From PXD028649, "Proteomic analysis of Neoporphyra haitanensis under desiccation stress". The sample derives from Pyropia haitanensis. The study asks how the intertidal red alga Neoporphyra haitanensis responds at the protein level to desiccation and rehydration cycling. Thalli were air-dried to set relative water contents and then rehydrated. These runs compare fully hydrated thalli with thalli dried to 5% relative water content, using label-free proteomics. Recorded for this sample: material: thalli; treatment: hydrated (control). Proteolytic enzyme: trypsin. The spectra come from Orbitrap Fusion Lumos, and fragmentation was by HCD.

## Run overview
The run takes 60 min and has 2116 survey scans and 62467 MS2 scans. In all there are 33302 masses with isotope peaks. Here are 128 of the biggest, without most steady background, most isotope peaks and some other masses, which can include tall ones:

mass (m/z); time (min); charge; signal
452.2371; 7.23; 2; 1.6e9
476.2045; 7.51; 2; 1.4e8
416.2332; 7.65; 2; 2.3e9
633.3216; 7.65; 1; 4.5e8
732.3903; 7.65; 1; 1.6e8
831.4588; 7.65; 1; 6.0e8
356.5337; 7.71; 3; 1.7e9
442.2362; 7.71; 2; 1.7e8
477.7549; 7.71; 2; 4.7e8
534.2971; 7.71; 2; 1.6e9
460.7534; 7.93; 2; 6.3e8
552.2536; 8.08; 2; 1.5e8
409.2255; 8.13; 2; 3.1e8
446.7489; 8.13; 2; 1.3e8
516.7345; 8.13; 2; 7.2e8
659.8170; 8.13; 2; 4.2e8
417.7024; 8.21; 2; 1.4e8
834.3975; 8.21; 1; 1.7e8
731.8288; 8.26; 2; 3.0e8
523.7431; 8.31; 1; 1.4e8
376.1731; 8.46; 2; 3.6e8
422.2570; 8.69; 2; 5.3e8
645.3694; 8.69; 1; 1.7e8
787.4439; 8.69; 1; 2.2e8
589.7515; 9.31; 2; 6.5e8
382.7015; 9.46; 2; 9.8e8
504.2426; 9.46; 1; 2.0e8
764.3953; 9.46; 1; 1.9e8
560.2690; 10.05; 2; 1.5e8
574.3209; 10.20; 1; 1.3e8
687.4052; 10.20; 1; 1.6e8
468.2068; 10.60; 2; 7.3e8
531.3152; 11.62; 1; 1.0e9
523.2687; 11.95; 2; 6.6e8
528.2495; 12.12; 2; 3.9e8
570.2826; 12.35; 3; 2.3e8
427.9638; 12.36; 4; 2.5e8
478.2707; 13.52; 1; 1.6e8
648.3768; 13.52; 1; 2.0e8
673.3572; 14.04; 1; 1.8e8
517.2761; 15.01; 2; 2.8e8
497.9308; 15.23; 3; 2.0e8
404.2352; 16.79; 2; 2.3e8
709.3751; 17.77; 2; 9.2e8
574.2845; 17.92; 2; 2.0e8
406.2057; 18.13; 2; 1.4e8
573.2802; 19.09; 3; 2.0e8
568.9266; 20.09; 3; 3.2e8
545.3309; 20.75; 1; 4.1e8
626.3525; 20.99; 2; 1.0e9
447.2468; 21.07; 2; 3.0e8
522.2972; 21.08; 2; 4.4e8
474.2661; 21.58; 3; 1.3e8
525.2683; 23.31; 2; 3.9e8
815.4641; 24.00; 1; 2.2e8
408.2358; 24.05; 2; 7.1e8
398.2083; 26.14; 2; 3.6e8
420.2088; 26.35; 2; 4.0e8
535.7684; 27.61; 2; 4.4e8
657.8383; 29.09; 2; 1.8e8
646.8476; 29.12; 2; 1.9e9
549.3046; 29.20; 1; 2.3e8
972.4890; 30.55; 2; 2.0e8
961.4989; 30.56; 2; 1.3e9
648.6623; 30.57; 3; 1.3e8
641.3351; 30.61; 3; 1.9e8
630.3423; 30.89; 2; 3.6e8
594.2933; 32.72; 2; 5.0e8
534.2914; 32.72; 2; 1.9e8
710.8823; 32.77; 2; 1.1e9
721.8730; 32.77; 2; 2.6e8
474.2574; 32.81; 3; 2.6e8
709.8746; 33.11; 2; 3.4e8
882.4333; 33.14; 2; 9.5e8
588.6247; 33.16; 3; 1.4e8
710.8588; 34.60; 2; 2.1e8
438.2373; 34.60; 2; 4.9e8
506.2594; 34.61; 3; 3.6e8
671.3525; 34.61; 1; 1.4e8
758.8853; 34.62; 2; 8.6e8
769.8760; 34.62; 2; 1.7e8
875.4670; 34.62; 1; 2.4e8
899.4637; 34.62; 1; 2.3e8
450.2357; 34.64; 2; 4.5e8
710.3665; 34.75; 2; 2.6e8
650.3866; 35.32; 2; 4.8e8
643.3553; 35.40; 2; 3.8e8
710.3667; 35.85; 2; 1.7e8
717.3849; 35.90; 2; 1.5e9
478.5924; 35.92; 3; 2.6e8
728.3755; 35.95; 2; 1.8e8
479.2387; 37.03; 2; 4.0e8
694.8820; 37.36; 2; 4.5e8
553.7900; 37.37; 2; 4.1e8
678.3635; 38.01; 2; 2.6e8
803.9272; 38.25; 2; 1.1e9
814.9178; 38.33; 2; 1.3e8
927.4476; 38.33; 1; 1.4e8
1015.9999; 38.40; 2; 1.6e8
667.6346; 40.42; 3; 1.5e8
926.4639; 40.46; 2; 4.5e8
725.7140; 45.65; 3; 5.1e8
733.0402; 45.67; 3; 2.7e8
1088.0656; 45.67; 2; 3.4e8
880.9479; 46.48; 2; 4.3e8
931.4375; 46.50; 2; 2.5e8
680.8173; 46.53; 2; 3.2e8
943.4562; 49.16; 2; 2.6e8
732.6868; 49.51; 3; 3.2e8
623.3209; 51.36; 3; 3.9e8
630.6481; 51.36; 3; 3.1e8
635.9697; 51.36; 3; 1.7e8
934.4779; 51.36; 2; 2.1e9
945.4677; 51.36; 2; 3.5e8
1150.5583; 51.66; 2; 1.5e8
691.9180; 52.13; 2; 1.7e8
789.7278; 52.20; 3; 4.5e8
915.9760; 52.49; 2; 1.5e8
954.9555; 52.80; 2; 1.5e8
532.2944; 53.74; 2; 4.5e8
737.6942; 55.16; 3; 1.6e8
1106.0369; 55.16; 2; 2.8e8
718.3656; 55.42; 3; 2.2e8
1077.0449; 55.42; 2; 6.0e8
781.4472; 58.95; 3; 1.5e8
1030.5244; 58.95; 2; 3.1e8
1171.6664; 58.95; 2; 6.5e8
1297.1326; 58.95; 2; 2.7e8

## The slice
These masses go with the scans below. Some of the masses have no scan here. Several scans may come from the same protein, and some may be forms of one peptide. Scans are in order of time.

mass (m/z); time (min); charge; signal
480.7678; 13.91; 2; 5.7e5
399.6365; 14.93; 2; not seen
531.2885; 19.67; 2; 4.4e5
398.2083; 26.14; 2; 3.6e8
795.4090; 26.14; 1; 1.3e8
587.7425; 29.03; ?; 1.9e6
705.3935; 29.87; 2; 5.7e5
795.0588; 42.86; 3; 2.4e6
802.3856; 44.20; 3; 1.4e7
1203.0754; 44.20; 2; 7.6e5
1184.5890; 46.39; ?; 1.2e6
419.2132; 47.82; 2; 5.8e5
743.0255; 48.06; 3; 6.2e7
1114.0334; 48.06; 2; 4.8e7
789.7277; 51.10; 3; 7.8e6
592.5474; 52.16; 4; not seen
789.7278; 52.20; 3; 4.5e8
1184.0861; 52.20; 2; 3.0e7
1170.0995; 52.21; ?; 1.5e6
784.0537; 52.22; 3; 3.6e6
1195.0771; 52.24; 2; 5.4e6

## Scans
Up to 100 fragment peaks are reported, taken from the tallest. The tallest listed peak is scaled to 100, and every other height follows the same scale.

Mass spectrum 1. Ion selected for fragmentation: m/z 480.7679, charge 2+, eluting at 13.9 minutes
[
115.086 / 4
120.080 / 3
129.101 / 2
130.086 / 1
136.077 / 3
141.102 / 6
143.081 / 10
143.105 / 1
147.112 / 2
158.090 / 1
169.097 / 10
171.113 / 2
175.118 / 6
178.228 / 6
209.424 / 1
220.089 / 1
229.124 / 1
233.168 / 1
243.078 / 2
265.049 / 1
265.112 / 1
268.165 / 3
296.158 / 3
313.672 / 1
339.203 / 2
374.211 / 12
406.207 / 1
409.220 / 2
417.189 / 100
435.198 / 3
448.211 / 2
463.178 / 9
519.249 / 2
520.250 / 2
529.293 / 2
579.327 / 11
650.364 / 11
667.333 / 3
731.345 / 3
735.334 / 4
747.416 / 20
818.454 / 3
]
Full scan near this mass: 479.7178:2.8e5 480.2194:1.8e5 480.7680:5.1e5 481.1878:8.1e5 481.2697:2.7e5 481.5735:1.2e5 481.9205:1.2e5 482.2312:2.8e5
Annotated peaks: 115.086 = a2 | 136.077 = imm Y | 143.081 = b2 | 158.090 = y1-NH3 | 175.118 = y1 | 268.165 = internal PAV | 339.203 = internal APAV | 374.211 = y7^2 | 409.220 = y3 | 579.327 = y5 | 650.364 = y6 | 747.416 = y7 | 818.454 = y8
Putative peptide: AAAPAVAYAR - firm

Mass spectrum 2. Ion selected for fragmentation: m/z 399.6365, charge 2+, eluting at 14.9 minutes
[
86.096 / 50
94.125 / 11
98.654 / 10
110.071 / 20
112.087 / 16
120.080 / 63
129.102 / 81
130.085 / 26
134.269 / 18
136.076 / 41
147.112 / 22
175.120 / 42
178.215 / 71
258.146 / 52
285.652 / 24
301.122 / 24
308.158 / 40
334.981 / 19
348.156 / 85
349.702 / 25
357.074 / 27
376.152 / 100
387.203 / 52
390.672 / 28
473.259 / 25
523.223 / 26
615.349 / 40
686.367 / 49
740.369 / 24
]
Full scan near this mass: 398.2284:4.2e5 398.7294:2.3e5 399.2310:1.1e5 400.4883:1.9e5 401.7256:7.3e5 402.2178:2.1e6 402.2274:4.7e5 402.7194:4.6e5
Annotated peaks: -
Putative peptide: no reliable match

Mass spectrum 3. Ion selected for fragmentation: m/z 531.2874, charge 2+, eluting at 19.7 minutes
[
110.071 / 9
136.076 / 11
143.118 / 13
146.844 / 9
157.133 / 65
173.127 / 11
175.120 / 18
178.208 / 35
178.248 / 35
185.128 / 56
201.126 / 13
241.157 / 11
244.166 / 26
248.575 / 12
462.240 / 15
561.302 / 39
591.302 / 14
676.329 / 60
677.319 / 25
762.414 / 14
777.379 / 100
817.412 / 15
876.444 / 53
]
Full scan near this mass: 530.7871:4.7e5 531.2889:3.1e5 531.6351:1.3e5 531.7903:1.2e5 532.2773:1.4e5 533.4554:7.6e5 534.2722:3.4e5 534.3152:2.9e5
Annotated peaks: 157.133 = a2 | 175.120 = y1 | 185.128 = b2 | 201.126 = internal VT | 561.302 = y5 | 676.329 = y6 | 777.379 = y7 | 876.444 = y8
Putative peptide: ALVTDVASER at M+1 - firm

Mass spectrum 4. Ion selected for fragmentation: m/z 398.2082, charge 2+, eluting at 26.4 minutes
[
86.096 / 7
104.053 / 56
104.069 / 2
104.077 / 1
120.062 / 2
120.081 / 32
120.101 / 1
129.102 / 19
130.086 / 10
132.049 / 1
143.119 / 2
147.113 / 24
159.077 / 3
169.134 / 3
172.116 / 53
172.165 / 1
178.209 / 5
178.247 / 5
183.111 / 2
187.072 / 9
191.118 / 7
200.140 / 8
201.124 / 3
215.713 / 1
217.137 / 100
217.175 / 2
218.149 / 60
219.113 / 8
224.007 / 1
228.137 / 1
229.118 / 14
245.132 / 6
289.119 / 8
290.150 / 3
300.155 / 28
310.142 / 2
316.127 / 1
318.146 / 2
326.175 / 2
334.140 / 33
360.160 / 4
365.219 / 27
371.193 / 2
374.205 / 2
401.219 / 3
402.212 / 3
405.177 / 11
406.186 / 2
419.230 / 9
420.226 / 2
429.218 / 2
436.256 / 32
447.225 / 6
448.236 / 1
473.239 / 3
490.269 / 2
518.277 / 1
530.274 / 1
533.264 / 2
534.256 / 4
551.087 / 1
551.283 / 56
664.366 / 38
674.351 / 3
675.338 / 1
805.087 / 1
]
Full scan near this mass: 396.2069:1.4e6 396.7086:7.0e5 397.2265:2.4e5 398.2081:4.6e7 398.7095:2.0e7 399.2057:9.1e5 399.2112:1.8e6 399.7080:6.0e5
Annotated peaks: 86.096 = imm L/I | 104.053 = imm M | 120.081 = imm F | 129.102 = y1-H2O | 130.086 = y1-NH3 | 147.113 = y1 | 159.077 = internal DA-CO | 187.072 = internal DA | 191.118 = internal AF-CO | 200.140 = y2-H2O | 201.124 = y2-NH3 | 217.137 = a2 | 218.149 = y2 | 219.113 = internal AF | 229.118 = internal LD | 245.132 = b2 | 290.150 = internal AFA | 300.155 = internal LDA | 334.140 = internal DAF | 360.160 = b3 | 365.219 = y3 | 405.177 = internal DAFA | 419.230 = y4-NH3 | 436.256 = y4 | 447.225 = internal LDAF | 534.256 = y5-NH3 | 551.283 = y5 | 664.366 = y6
Putative peptide: MLDAFAK - firm

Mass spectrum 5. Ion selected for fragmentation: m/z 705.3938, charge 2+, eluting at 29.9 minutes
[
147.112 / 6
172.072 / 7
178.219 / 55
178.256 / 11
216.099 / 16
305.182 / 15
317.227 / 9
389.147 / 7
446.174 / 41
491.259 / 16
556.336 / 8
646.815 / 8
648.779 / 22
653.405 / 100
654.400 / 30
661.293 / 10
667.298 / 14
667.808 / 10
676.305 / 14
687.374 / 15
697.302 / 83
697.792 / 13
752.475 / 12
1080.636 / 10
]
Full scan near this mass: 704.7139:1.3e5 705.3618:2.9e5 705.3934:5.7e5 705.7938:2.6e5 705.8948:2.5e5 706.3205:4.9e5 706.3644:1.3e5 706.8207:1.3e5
Annotated peaks: 147.112 = y1 | 216.099 = b2 | 556.336 = y5 | 653.405 = y6 | 752.475 = y7 | 1080.636 = y11
Putative peptide: SQNGGTLVPPALQK - good

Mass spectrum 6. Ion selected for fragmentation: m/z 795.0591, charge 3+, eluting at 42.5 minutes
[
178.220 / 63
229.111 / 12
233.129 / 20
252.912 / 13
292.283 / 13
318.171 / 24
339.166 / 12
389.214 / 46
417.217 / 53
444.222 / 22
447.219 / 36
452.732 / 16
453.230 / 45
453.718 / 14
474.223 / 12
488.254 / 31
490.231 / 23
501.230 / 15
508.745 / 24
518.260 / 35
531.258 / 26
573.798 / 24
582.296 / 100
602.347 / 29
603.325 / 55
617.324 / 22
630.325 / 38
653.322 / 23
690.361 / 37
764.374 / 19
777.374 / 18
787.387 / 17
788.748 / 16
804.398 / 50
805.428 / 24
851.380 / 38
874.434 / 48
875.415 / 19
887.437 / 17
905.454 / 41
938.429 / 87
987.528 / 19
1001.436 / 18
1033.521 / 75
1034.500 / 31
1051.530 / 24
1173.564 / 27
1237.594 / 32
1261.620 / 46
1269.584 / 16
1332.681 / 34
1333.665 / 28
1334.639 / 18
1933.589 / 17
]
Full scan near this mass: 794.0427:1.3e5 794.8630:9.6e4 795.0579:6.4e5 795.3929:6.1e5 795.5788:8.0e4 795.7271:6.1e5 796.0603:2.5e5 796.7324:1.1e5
Annotated peaks: 318.171 = y3 | 444.222 = b8-H2O^2 | 447.219 = y4 | 453.230 = b8^2 | 490.231 = b4 | 501.230 = y5-NH3 | 508.745 = b9-NH3^2 | 518.260 = y5 | 573.798 = b10^2 | 603.325 = b5 | 617.324 = y6 | 690.361 = b6 | 764.374 = y7 | 787.387 = b7-NH3 | 804.398 = b7 | 851.380 = y8 | 874.434 = y9-CH4SO | 875.415 = b16-NH3^2 | 887.437 = b8-H2O | 905.454 = b8 | 938.429 = y9 | 1033.521 = b9 | 1034.500 = y10-NH3 | 1237.594 = y12 | 1261.620 = b11 | 1332.681 = b12
Putative peptide: RGEFLSNTQLDALSSM[+15.9949]VAEGNK - firm

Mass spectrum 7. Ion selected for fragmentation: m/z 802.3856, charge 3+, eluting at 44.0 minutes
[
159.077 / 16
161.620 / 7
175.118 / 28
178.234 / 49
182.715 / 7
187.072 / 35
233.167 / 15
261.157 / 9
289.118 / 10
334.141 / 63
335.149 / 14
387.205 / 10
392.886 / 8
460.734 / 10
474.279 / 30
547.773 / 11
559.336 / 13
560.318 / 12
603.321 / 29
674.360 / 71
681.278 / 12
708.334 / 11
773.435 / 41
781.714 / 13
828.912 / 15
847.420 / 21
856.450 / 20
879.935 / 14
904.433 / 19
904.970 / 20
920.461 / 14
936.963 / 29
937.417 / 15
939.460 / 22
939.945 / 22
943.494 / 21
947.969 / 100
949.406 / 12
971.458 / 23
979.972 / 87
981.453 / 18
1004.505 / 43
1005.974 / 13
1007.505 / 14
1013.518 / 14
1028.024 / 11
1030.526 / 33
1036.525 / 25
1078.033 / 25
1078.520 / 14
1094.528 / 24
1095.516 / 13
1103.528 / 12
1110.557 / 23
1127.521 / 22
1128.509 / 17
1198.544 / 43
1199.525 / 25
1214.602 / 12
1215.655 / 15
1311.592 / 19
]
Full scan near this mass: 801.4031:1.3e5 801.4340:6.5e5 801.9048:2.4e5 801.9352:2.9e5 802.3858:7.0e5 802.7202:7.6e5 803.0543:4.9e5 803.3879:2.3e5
Annotated peaks: 159.077 = a2 | 175.118 = y1 | 187.072 = b2 | 334.141 = b3 | 460.734 = y8^2 | 474.279 = y4 | 547.773 = y10^2 | 603.321 = y5 | 674.360 = y6 | 708.334 = y13^2 | 773.435 = y7 | 828.912 = y15^2 | 920.461 = y8 | 943.494 = y9-CH4SO | 947.969 = y18-CH4SO^2 | 971.458 = y18-NH3^2 | 979.972 = y18^2 | 1004.505 = y19-CH4SO^2 | 1007.505 = y9 | 1030.526 = y10-CH4SO | 1036.525 = y19^2 | 1094.528 = y10 | 1198.544 = b11
Putative peptide: GEFLSNTQLDALSSM[+15.9949]VAEGNKR + a sodium ion in place of a proton (+21.982 Da) (site open) - good

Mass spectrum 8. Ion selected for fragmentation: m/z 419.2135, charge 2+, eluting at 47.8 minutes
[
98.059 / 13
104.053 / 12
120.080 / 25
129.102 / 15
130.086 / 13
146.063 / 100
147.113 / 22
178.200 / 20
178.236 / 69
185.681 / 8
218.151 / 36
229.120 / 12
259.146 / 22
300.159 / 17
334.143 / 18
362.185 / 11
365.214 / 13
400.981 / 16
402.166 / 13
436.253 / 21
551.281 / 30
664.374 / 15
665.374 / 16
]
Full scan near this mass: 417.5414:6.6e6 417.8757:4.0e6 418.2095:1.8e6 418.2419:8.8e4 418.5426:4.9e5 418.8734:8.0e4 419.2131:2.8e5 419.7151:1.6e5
Against scan 4, this peptide measures about 42.01 Da heavier. The peaks in common include that scan's y1, y2, y3, y4, y5 and y6. Moved by the same mass: scan 4's b3 to 402.166.
Annotated peaks: 104.053 = imm M | 120.080 = imm F | 129.102 = y1-H2O | 130.086 = y1-NH3 | 146.063 = a1 | 147.113 = y1 | 218.151 = y2 | 259.146 = a2 | 365.214 = y3 | 402.166 = b3 | 436.253 = y4 | 551.281 = y5 | 664.374 = y6
Putative peptide: [+42.0106]-MLDAFAK - firm

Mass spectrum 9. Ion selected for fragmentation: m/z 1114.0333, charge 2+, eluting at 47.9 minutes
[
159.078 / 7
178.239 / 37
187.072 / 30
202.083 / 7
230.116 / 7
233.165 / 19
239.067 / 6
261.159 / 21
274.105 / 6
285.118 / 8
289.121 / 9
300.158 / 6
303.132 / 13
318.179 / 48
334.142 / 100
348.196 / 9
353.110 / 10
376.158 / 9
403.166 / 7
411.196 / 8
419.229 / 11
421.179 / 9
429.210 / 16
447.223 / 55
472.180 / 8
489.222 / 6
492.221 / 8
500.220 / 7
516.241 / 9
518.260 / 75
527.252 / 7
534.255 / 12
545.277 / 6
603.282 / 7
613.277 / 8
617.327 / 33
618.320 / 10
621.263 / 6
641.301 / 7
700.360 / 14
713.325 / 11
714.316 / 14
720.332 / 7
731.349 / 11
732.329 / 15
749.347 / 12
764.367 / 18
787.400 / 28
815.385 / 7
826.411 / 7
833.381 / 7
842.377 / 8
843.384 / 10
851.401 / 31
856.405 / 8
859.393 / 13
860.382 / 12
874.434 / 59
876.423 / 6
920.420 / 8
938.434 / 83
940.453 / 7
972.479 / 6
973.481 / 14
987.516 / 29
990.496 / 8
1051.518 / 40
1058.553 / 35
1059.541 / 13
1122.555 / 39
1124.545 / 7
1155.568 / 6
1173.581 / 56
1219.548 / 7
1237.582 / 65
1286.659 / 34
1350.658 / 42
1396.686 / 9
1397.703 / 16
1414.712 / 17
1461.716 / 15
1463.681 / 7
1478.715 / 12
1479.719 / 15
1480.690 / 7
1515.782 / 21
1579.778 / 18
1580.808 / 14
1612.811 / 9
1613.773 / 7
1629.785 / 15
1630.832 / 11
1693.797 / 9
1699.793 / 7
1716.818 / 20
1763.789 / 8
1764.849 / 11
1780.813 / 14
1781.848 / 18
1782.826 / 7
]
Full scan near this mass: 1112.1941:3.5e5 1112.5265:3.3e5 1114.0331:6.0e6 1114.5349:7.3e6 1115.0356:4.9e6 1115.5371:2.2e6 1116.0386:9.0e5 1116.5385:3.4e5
Relative to scan 6, this peptide measures about 156.10 Da lighter. Shared peaks include scan 6's y3, y5, y6, y7, y9 and y12. Shifted by that mass: that scan's b5 to 447.223 (b4 here), b6 to 534.255 (b5 here), b8 to 749.347 (b7 here).
Annotated peaks: 159.078 = a2 | 187.072 = b2 | 202.083 = internal SN | 230.116 = internal TQ | 261.159 = y2 | 300.158 = internal LDA | 303.132 = internal SNT | 318.179 = y3 | 334.142 = b3 | 348.196 = internal FLS | 419.229 = a4 | 421.179 = internal SSM[+15.9949]V | 429.210 = b4-H2O | 447.223 = b4 | 516.241 = b5-H2O | 518.260 = y5 | 534.255 = b5 | 617.327 = y6 | 731.349 = b7-H2O | 732.329 = b7-NH3 | 749.347 = b7 | 764.367 = y7 | 787.400 = y8-CH4SO | 833.381 = y8-H2O | 851.401 = y8 | 859.393 = b8-H2O | 860.382 = b8-NH3 | 874.434 = y9-CH4SO | 920.420 = y9-H2O | 938.434 = y9 | 972.479 = b9-H2O | 973.481 = b9-NH3 | 987.516 = y10-CH4SO | 990.496 = b9 | 1051.518 = y10 | 1058.553 = y11-CH4SO | 1122.555 = y11 | 1173.581 = y12-CH4SO | 1219.548 = y12-H2O | 1237.582 = y12 | 1286.659 = y13-CH4SO | 1350.658 = y13 | 1461.716 = y14-NH3 | 1463.681 = b14 | 1478.715 = y14 | 1479.719 = y14 M+1 | 1515.782 = y15-CH4SO | 1579.778 = y15 | 1693.797 = y16 | 1763.789 = b17-NH3 | 1780.813 = b17
Putative peptide: GEFLSNTQLDALSSM[+15.9949]VAEGNK - firm

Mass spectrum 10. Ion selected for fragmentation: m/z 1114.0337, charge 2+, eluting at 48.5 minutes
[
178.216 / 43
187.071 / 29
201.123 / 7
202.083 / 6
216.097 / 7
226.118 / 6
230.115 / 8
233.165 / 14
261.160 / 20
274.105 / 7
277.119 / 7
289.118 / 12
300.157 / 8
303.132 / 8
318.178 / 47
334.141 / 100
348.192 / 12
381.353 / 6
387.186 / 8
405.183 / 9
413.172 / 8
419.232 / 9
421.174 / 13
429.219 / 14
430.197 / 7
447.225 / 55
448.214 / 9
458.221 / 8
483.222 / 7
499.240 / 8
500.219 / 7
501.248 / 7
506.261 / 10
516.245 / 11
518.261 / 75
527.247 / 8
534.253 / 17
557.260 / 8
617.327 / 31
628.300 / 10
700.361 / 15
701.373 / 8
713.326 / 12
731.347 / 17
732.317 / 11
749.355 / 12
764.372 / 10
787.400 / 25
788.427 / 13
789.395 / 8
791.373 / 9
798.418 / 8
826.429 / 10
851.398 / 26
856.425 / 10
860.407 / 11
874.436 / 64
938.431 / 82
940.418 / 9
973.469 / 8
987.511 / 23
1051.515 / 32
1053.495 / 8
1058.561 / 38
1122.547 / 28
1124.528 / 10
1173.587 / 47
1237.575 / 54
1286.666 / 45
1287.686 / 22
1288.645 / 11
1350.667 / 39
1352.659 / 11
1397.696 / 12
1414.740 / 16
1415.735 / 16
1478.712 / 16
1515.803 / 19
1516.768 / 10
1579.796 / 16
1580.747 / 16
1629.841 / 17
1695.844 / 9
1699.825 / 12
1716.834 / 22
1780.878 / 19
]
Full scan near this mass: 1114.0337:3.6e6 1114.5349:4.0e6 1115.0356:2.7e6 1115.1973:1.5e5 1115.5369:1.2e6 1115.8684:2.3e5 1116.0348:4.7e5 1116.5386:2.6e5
Same precursor as scan 9. Recurring here: that scan's y8, y9, y10, y11, y12, y13, y14 and y15.
Annotated peaks: 187.071 = b2 | 201.123 = internal LS | 202.083 = internal SN | 216.097 = internal NT | 230.115 = internal TQ | 261.160 = y2 | 277.119 = internal EF | 300.157 = internal LDA | 303.132 = internal SNT | 318.178 = y3 | 334.141 = b3 | 348.192 = internal FLS | 405.183 = internal SM[+15.9949]VA | 419.232 = a4 | 421.174 = internal SSM[+15.9949]V | 429.219 = b4-H2O | 430.197 = y4-NH3 | 447.225 = b4 | 506.261 = a5 | 516.245 = b5-H2O | 518.261 = y5 | 534.253 = b5 | 617.327 = y6 | 700.361 = y7-CH4SO | 731.347 = b7-H2O | 732.317 = b7-NH3 | 749.355 = b7 | 764.372 = y7 | 787.400 = y8-CH4SO | 851.398 = y8 | 874.436 = y9-CH4SO | 938.431 = y9 | 973.469 = b9-NH3 | 987.511 = y10-CH4SO | 1051.515 = y10 | 1122.547 = y11 | 1173.587 = y12-CH4SO | 1237.575 = y12 | 1286.666 = y13-CH4SO | 1350.667 = y13 | 1478.712 = y14 | 1579.796 = y15 | 1780.878 = b17
Putative peptide: GEFLSNTQLDALSSM[+15.9949]VAEGNK - firm

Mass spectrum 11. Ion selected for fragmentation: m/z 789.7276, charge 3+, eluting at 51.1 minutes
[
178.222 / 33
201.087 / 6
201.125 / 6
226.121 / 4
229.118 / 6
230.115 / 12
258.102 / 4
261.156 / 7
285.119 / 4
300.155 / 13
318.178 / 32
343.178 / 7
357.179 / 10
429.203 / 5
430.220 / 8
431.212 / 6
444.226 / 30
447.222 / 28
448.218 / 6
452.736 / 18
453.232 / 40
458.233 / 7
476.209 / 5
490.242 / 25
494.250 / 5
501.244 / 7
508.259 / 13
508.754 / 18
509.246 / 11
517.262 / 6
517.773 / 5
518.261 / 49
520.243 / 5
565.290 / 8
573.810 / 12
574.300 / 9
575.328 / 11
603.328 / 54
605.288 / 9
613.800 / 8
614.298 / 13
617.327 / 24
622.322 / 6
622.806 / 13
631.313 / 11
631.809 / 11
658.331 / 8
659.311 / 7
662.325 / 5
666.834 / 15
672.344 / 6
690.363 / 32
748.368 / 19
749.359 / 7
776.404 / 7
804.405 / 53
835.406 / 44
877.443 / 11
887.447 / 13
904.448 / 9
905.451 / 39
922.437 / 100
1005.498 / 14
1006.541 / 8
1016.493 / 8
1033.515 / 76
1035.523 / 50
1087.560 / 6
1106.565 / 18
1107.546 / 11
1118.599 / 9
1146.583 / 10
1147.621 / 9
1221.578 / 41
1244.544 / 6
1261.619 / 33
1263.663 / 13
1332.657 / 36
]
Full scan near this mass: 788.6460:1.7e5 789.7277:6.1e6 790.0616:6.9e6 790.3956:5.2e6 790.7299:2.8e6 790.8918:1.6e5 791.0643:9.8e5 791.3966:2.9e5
Compared with scan 6, this peptide measures about 15.99 Da lighter. The peaks in common include that scan's b9, b10^2, b11, b12, y3, y4, y5 and y6. Shifted by that mass: scan 6's y7 to 748.368, y9 to 922.437, y12 to 1221.578.
Annotated peaks: 201.087 = internal AE | 201.125 = internal LS | 229.118 = internal LD | 230.115 = internal TQ | 261.156 = y2 | 300.155 = internal LDA | 318.178 = y3 | 343.178 = b3 | 357.179 = internal QLD | 429.203 = y4-H2O | 444.226 = b8-H2O^2 | 447.222 = y4 | 453.232 = b8^2 | 490.242 = b4 | 508.259 = b9-H2O^2 | 508.754 = b9-NH3^2 | 517.262 = b9^2 | 518.261 = y5 | 565.290 = b10-NH3^2 | 573.810 = b10^2 | 603.328 = b5 | 617.327 = y6 | 622.322 = b11-H2O^2 | 622.806 = b11-NH3^2 | 631.313 = b11^2 | 658.331 = b12-NH3^2 | 659.311 = y13-NH3^2 | 666.834 = b12^2 | 672.344 = b6-H2O | 690.363 = b6 | 748.368 = y7 | 776.404 = a7 | 804.405 = b7 | 835.406 = y8 | 887.447 = b8-H2O | 905.451 = b8 | 922.437 = y9 | 1016.493 = b9-NH3 | 1033.515 = b9 | 1035.523 = y10 | 1106.565 = y11 | 1118.599 = a10 | 1146.583 = b10 | 1221.578 = y12 | 1261.619 = b11 | 1332.657 = b12
Putative peptide: RGEFLSNTQLDALSSMVAEGNK - firm

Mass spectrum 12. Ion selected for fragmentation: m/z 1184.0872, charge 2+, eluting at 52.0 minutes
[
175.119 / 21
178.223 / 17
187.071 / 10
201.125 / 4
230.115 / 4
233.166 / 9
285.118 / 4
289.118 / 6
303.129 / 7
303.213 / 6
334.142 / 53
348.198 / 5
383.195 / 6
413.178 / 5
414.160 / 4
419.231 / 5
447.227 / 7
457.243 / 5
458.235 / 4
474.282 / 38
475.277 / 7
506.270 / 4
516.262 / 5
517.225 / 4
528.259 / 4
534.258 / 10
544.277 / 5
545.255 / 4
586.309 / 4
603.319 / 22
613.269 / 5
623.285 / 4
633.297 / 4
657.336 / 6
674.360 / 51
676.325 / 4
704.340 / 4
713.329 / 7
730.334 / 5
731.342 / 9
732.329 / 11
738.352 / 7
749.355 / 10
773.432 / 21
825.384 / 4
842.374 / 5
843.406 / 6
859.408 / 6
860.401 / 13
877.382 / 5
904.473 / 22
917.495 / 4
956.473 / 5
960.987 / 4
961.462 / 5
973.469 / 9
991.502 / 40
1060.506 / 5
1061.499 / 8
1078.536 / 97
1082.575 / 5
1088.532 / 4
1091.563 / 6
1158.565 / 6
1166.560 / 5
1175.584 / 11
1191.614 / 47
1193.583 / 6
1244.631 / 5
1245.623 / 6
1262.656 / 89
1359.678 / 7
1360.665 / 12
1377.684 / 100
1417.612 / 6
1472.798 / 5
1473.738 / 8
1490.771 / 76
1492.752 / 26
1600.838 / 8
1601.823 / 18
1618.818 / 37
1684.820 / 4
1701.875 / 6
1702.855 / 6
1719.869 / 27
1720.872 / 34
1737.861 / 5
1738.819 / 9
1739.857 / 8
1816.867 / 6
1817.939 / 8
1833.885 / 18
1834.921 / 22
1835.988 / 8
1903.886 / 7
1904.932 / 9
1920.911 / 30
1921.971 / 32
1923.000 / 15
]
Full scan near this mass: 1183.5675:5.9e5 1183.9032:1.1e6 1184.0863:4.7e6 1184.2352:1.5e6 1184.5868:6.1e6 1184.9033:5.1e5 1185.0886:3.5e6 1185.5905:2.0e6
Relative to scan 7, the neutral mass is about 37.98 Da lighter. Recurring here: that scan's b2, b3, y1, y4, y5, y6 and y7. Moved by the same mass, divided by the ion's charge: that scan's y18^2 to 960.987.
Annotated peaks: 175.119 = y1 | 187.071 = b2 | 201.125 = internal LS | 230.115 = internal TQ | 285.118 = internal SNT-H2O | 303.129 = internal SNT | 303.213 = y2 | 334.142 = b3 | 419.231 = a4 | 447.227 = b4 | 457.243 = y4-NH3 | 474.282 = y4 | 534.258 = b5 | 603.319 = y5 | 657.336 = y6-NH3 | 674.360 = y6 | 731.342 = b7-H2O | 732.329 = b7-NH3 | 749.355 = b7 | 773.432 = y7 | 859.408 = b8-H2O | 904.473 = y8 | 960.987 = y18^2 | 973.469 = b9-NH3 | 991.502 = y9 | 1060.506 = y10-H2O | 1061.499 = y10-NH3 | 1078.536 = y10 | 1088.532 = b21-NH3^2 | 1158.565 = b11-H2O | 1175.584 = parent-NH3^2 | 1191.614 = y11 | 1244.631 = y12-H2O | 1245.623 = y12-NH3 | 1262.656 = y12 | 1359.678 = y13-H2O | 1360.665 = y13-NH3 | 1377.684 = y13 | 1473.738 = y14-NH3 | 1490.771 = y14 | 1600.838 = y15-H2O | 1601.823 = y15-NH3 | 1618.818 = y15 | 1701.875 = y16-H2O | 1702.855 = y16-NH3 | 1719.869 = y16 | 1720.872 = y16 M+1 | 1816.867 = y17-NH3 | 1833.885 = y17 | 1903.886 = y18-NH3 | 1920.911 = y18
Putative peptide: GEFLSNTQLDALSSMVAEGNKR - firm

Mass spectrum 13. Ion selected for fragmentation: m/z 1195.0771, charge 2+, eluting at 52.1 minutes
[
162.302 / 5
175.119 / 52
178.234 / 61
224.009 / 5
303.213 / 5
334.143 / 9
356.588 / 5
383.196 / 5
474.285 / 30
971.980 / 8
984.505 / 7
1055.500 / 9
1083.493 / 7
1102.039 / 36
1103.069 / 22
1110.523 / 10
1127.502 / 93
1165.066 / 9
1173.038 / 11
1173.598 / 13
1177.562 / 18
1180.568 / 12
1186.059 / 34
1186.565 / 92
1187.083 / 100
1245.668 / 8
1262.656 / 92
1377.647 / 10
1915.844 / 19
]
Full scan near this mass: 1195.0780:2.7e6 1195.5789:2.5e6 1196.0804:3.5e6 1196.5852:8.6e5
Annotated peaks: 175.119 = y1 | 303.213 = y2 | 334.143 = b3 | 474.285 = y4 | 971.980 = y18^2 | 1102.039 = y20^2 | 1127.502 = b10 | 1173.598 = y11-H2O | 1186.059 = parent-H2O^2 | 1186.565 = parent-NH3^2 | 1262.656 = y12 | 1915.844 = b18
Putative peptide: GEFLSNTQLDALSSMVAEGNKR, carrying a sodium ion in place of a proton (+21.982 Da) at an undetermined site - tentative

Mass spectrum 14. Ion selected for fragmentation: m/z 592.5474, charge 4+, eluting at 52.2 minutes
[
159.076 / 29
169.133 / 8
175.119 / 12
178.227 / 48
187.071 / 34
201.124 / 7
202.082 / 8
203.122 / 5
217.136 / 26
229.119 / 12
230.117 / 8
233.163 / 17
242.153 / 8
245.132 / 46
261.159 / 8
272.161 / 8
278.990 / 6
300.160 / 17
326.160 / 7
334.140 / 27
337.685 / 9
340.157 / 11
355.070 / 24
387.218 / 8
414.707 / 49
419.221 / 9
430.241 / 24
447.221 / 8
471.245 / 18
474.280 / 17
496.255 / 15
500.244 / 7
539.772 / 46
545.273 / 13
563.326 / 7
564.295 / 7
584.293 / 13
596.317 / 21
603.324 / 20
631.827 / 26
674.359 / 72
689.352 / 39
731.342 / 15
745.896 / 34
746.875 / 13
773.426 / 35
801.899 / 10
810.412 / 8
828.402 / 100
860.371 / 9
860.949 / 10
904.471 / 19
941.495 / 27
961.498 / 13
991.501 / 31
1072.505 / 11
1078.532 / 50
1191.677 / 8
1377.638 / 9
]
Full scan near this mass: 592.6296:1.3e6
Same neutral mass as scan 12, in a different charge state and at about the same time. Shared peaks include scan 12's y1, y4, y5, y6, y7, y8, y9 and y10.
Annotated peaks: 159.076 = a2 | 175.119 = y1 | 187.071 = b2 | 201.124 = internal LS | 202.082 = internal SN | 229.119 = internal LD | 233.163 = internal FL-CO | 242.153 = internal QL | 261.159 = internal FL | 272.161 = internal ALS | 334.140 = b3 | 337.685 = y6^2 | 387.218 = y7^2 | 447.221 = b4 | 474.280 = y4 | 496.255 = y9^2 | 539.772 = y10^2 | 596.317 = y11^2 | 603.324 = y5 | 631.827 = y12^2 | 674.359 = y6 | 689.352 = y13^2 | 731.342 = b7-H2O | 745.896 = y14^2 | 773.426 = y7 | 860.371 = b8-NH3 | 904.471 = y8 | 991.501 = y9 | 1078.532 = y10
Putative peptide: GEFLSNTQLDALSSMVAEGNKR - firm

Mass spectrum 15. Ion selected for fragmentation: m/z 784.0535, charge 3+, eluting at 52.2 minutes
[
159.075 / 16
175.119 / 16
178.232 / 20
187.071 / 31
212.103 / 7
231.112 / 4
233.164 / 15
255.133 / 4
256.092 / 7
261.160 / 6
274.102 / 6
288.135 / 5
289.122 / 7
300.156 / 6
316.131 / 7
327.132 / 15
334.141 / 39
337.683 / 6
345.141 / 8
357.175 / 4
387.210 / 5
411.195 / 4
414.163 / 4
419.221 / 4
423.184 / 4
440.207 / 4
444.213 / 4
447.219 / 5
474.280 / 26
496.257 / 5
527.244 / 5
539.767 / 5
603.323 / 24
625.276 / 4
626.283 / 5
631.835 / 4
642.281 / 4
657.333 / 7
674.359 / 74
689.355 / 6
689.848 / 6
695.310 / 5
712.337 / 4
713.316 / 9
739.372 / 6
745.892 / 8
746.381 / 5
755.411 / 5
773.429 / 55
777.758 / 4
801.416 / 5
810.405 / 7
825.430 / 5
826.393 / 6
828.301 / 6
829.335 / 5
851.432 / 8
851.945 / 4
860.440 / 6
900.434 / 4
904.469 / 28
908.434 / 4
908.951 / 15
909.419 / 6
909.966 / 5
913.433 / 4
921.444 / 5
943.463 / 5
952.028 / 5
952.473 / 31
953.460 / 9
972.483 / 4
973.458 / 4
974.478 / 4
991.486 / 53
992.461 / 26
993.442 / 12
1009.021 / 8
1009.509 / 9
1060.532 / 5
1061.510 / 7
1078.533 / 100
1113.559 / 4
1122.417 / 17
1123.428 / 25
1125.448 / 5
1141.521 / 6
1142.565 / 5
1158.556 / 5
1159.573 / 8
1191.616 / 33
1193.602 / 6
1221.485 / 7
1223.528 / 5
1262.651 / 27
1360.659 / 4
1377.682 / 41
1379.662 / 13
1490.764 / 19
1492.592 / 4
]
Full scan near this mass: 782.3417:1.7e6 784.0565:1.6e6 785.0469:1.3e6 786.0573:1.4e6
Compared with scan 12, the neutral mass is about 17.02 Da lighter. Shared peaks include that scan's y7, y8, y9, y10, y11, y12, y13 and y14. Shifted by that mass, divided by the ion's charge: that scan's y18^2 to 952.473.
Annotated peaks: 159.075 = a2 | 175.119 = y1 | 187.071 = b2 | 233.164 = internal FL-CO | 261.160 = internal FL | 300.156 = internal LDA | 316.131 = b3-H2O | 327.132 = internal N[-17.0265]TQ | 334.141 = b3 | 337.683 = y6^2 | 357.175 = internal QLD | 387.210 = y7^2 | 414.163 = internal SN[-17.0265]TQ | 447.219 = b4 | 474.280 = y4 | 496.257 = y9^2 | 539.767 = y10^2 | 603.323 = y5 | 631.835 = y12^2 | 657.333 = y6-NH3 | 674.359 = y6 | 689.355 = y13^2 | 745.892 = y14^2 | 755.411 = y7-H2O | 773.429 = y7 | 801.416 = y15-NH3^2 | 851.432 = y16-H2O^2 | 860.440 = y16^2 | 900.434 = y17-NH3^2 | 904.469 = y8 | 908.951 = y17^2 | 943.463 = y18-H2O^2 | 952.473 = y18^2 | 973.458 = b9 | 974.478 = y9-NH3 | 991.486 = y9 | 1009.021 = y19^2 | 1060.532 = y10-H2O | 1061.510 = y10-NH3 | 1078.533 = y10 | 1141.521 = b11-H2O | 1191.616 = y11 | 1262.651 = y12 | 1360.659 = y13-NH3 | 1377.682 = y13 | 1490.764 = y14
Putative peptide: GEFLSN[-17.0265]TQLDALSSMVAEGNKR - fair; GEFLSNTQ[-17.0265]LDALSSMVAEGNKR - speculative

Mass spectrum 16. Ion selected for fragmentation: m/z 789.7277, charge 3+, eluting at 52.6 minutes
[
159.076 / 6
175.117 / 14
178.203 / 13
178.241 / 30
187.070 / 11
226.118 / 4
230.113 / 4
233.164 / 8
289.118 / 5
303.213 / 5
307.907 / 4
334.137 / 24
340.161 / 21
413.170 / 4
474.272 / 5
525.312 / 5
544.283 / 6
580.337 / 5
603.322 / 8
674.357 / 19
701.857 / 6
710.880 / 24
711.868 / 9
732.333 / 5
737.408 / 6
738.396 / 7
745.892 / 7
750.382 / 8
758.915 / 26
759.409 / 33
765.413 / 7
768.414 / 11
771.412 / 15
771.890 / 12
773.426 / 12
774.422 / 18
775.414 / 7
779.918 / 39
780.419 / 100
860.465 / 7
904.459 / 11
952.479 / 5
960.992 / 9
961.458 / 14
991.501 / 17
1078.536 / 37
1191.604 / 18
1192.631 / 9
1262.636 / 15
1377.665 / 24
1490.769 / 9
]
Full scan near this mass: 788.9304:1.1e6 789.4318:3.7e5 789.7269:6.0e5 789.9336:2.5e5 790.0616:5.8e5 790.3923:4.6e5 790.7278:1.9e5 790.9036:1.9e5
The same neutral mass as scan 14, in a different charge state and at about the same time. Shared peaks include scan 14's y4, y5, y6, y7, y8, y9, y10 and y14^2.
Annotated peaks: 159.076 = a2 | 175.117 = y1 | 187.070 = b2 | 303.213 = y2 | 334.137 = b3 | 474.272 = y4 | 603.322 = y5 | 674.357 = y6 | 732.333 = b7-NH3 | 745.892 = y14^2 | 773.426 = y7 | 904.459 = y8 | 952.479 = y18-NH3^2 | 960.992 = y18^2 | 991.501 = y9 | 1078.536 = y10 | 1191.604 = y11 | 1262.636 = y12 | 1377.665 = y13 | 1490.769 = y14
Putative peptide: GEFLSNTQLDALSSMVAEGNKR - firm

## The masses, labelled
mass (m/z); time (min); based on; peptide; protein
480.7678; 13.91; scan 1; AAAPAVAYAR; Uncharacterized protein (A0ACC3CHN7)
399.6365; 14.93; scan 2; no label; -
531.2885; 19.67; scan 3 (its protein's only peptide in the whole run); ALVTDVASER at M+1; Uncharacterized protein (A0ACC3BQW4) (rests on one peptide)
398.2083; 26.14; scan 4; MLDAFAK; cpcB
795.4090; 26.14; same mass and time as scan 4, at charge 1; MLDAFAK; cpcB
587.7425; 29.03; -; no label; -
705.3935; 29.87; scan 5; SQNGGTLVPPALQK; Uncharacterized protein (A0ACC3CHN7)
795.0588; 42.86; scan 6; RGEFLSNTQLDALSSM[+15.9949]VAEGNK; cpcB
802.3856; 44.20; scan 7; GEFLSNTQLDALSSM[+15.9949]VAEGNKR with a sodium ion in place of a proton (+21.982 Da) (unlocalised); cpcB
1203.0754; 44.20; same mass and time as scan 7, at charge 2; GEFLSNTQLDALSSM[+15.9949]VAEGNKR with a sodium ion in place of a proton (+21.982 Da) (unlocalised); cpcB
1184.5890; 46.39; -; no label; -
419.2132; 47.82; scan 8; [+42.0106]-MLDAFAK; cpcB
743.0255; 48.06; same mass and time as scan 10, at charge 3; GEFLSNTQLDALSSM[+15.9949]VAEGNK; cpcB
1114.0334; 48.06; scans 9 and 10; GEFLSNTQLDALSSM[+15.9949]VAEGNK; cpcB
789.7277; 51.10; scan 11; RGEFLSNTQLDALSSMVAEGNK; cpcB
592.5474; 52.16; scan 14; GEFLSNTQLDALSSMVAEGNKR; cpcB
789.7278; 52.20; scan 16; GEFLSNTQLDALSSMVAEGNKR; cpcB
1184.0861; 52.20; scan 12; GEFLSNTQLDALSSMVAEGNKR; cpcB
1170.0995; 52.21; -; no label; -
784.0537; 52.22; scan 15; GEFLSN[-17.0265]TQLDALSSMVAEGNKR (uncertain); cpcB, if the peptide is right
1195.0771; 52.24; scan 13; GEFLSNTQLDALSSMVAEGNKR and a sodium ion in place of a proton (+21.982 Da), position not fixed by the fragments (only a guess); cpcB, if the peptide is right

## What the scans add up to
- Scans 1 and 5: 2 peptides of Uncharacterized protein (I4F81_011886, A0ACC3CHN7, Pyropia yezoensis). These scans cover residues 89-98 and 432-445 of its 467 residues.
- Scans 4, 6, 7, 8, 9, 10, 11, 12, 14 and 16: 4 peptides of C-phycocyanin beta chain (cpcB, Q1XDB0, Pyropia yezoensis). These scans cover residues 1-7 and 15-37 of its 172 residues. Scans 13 and 15 may belong here too.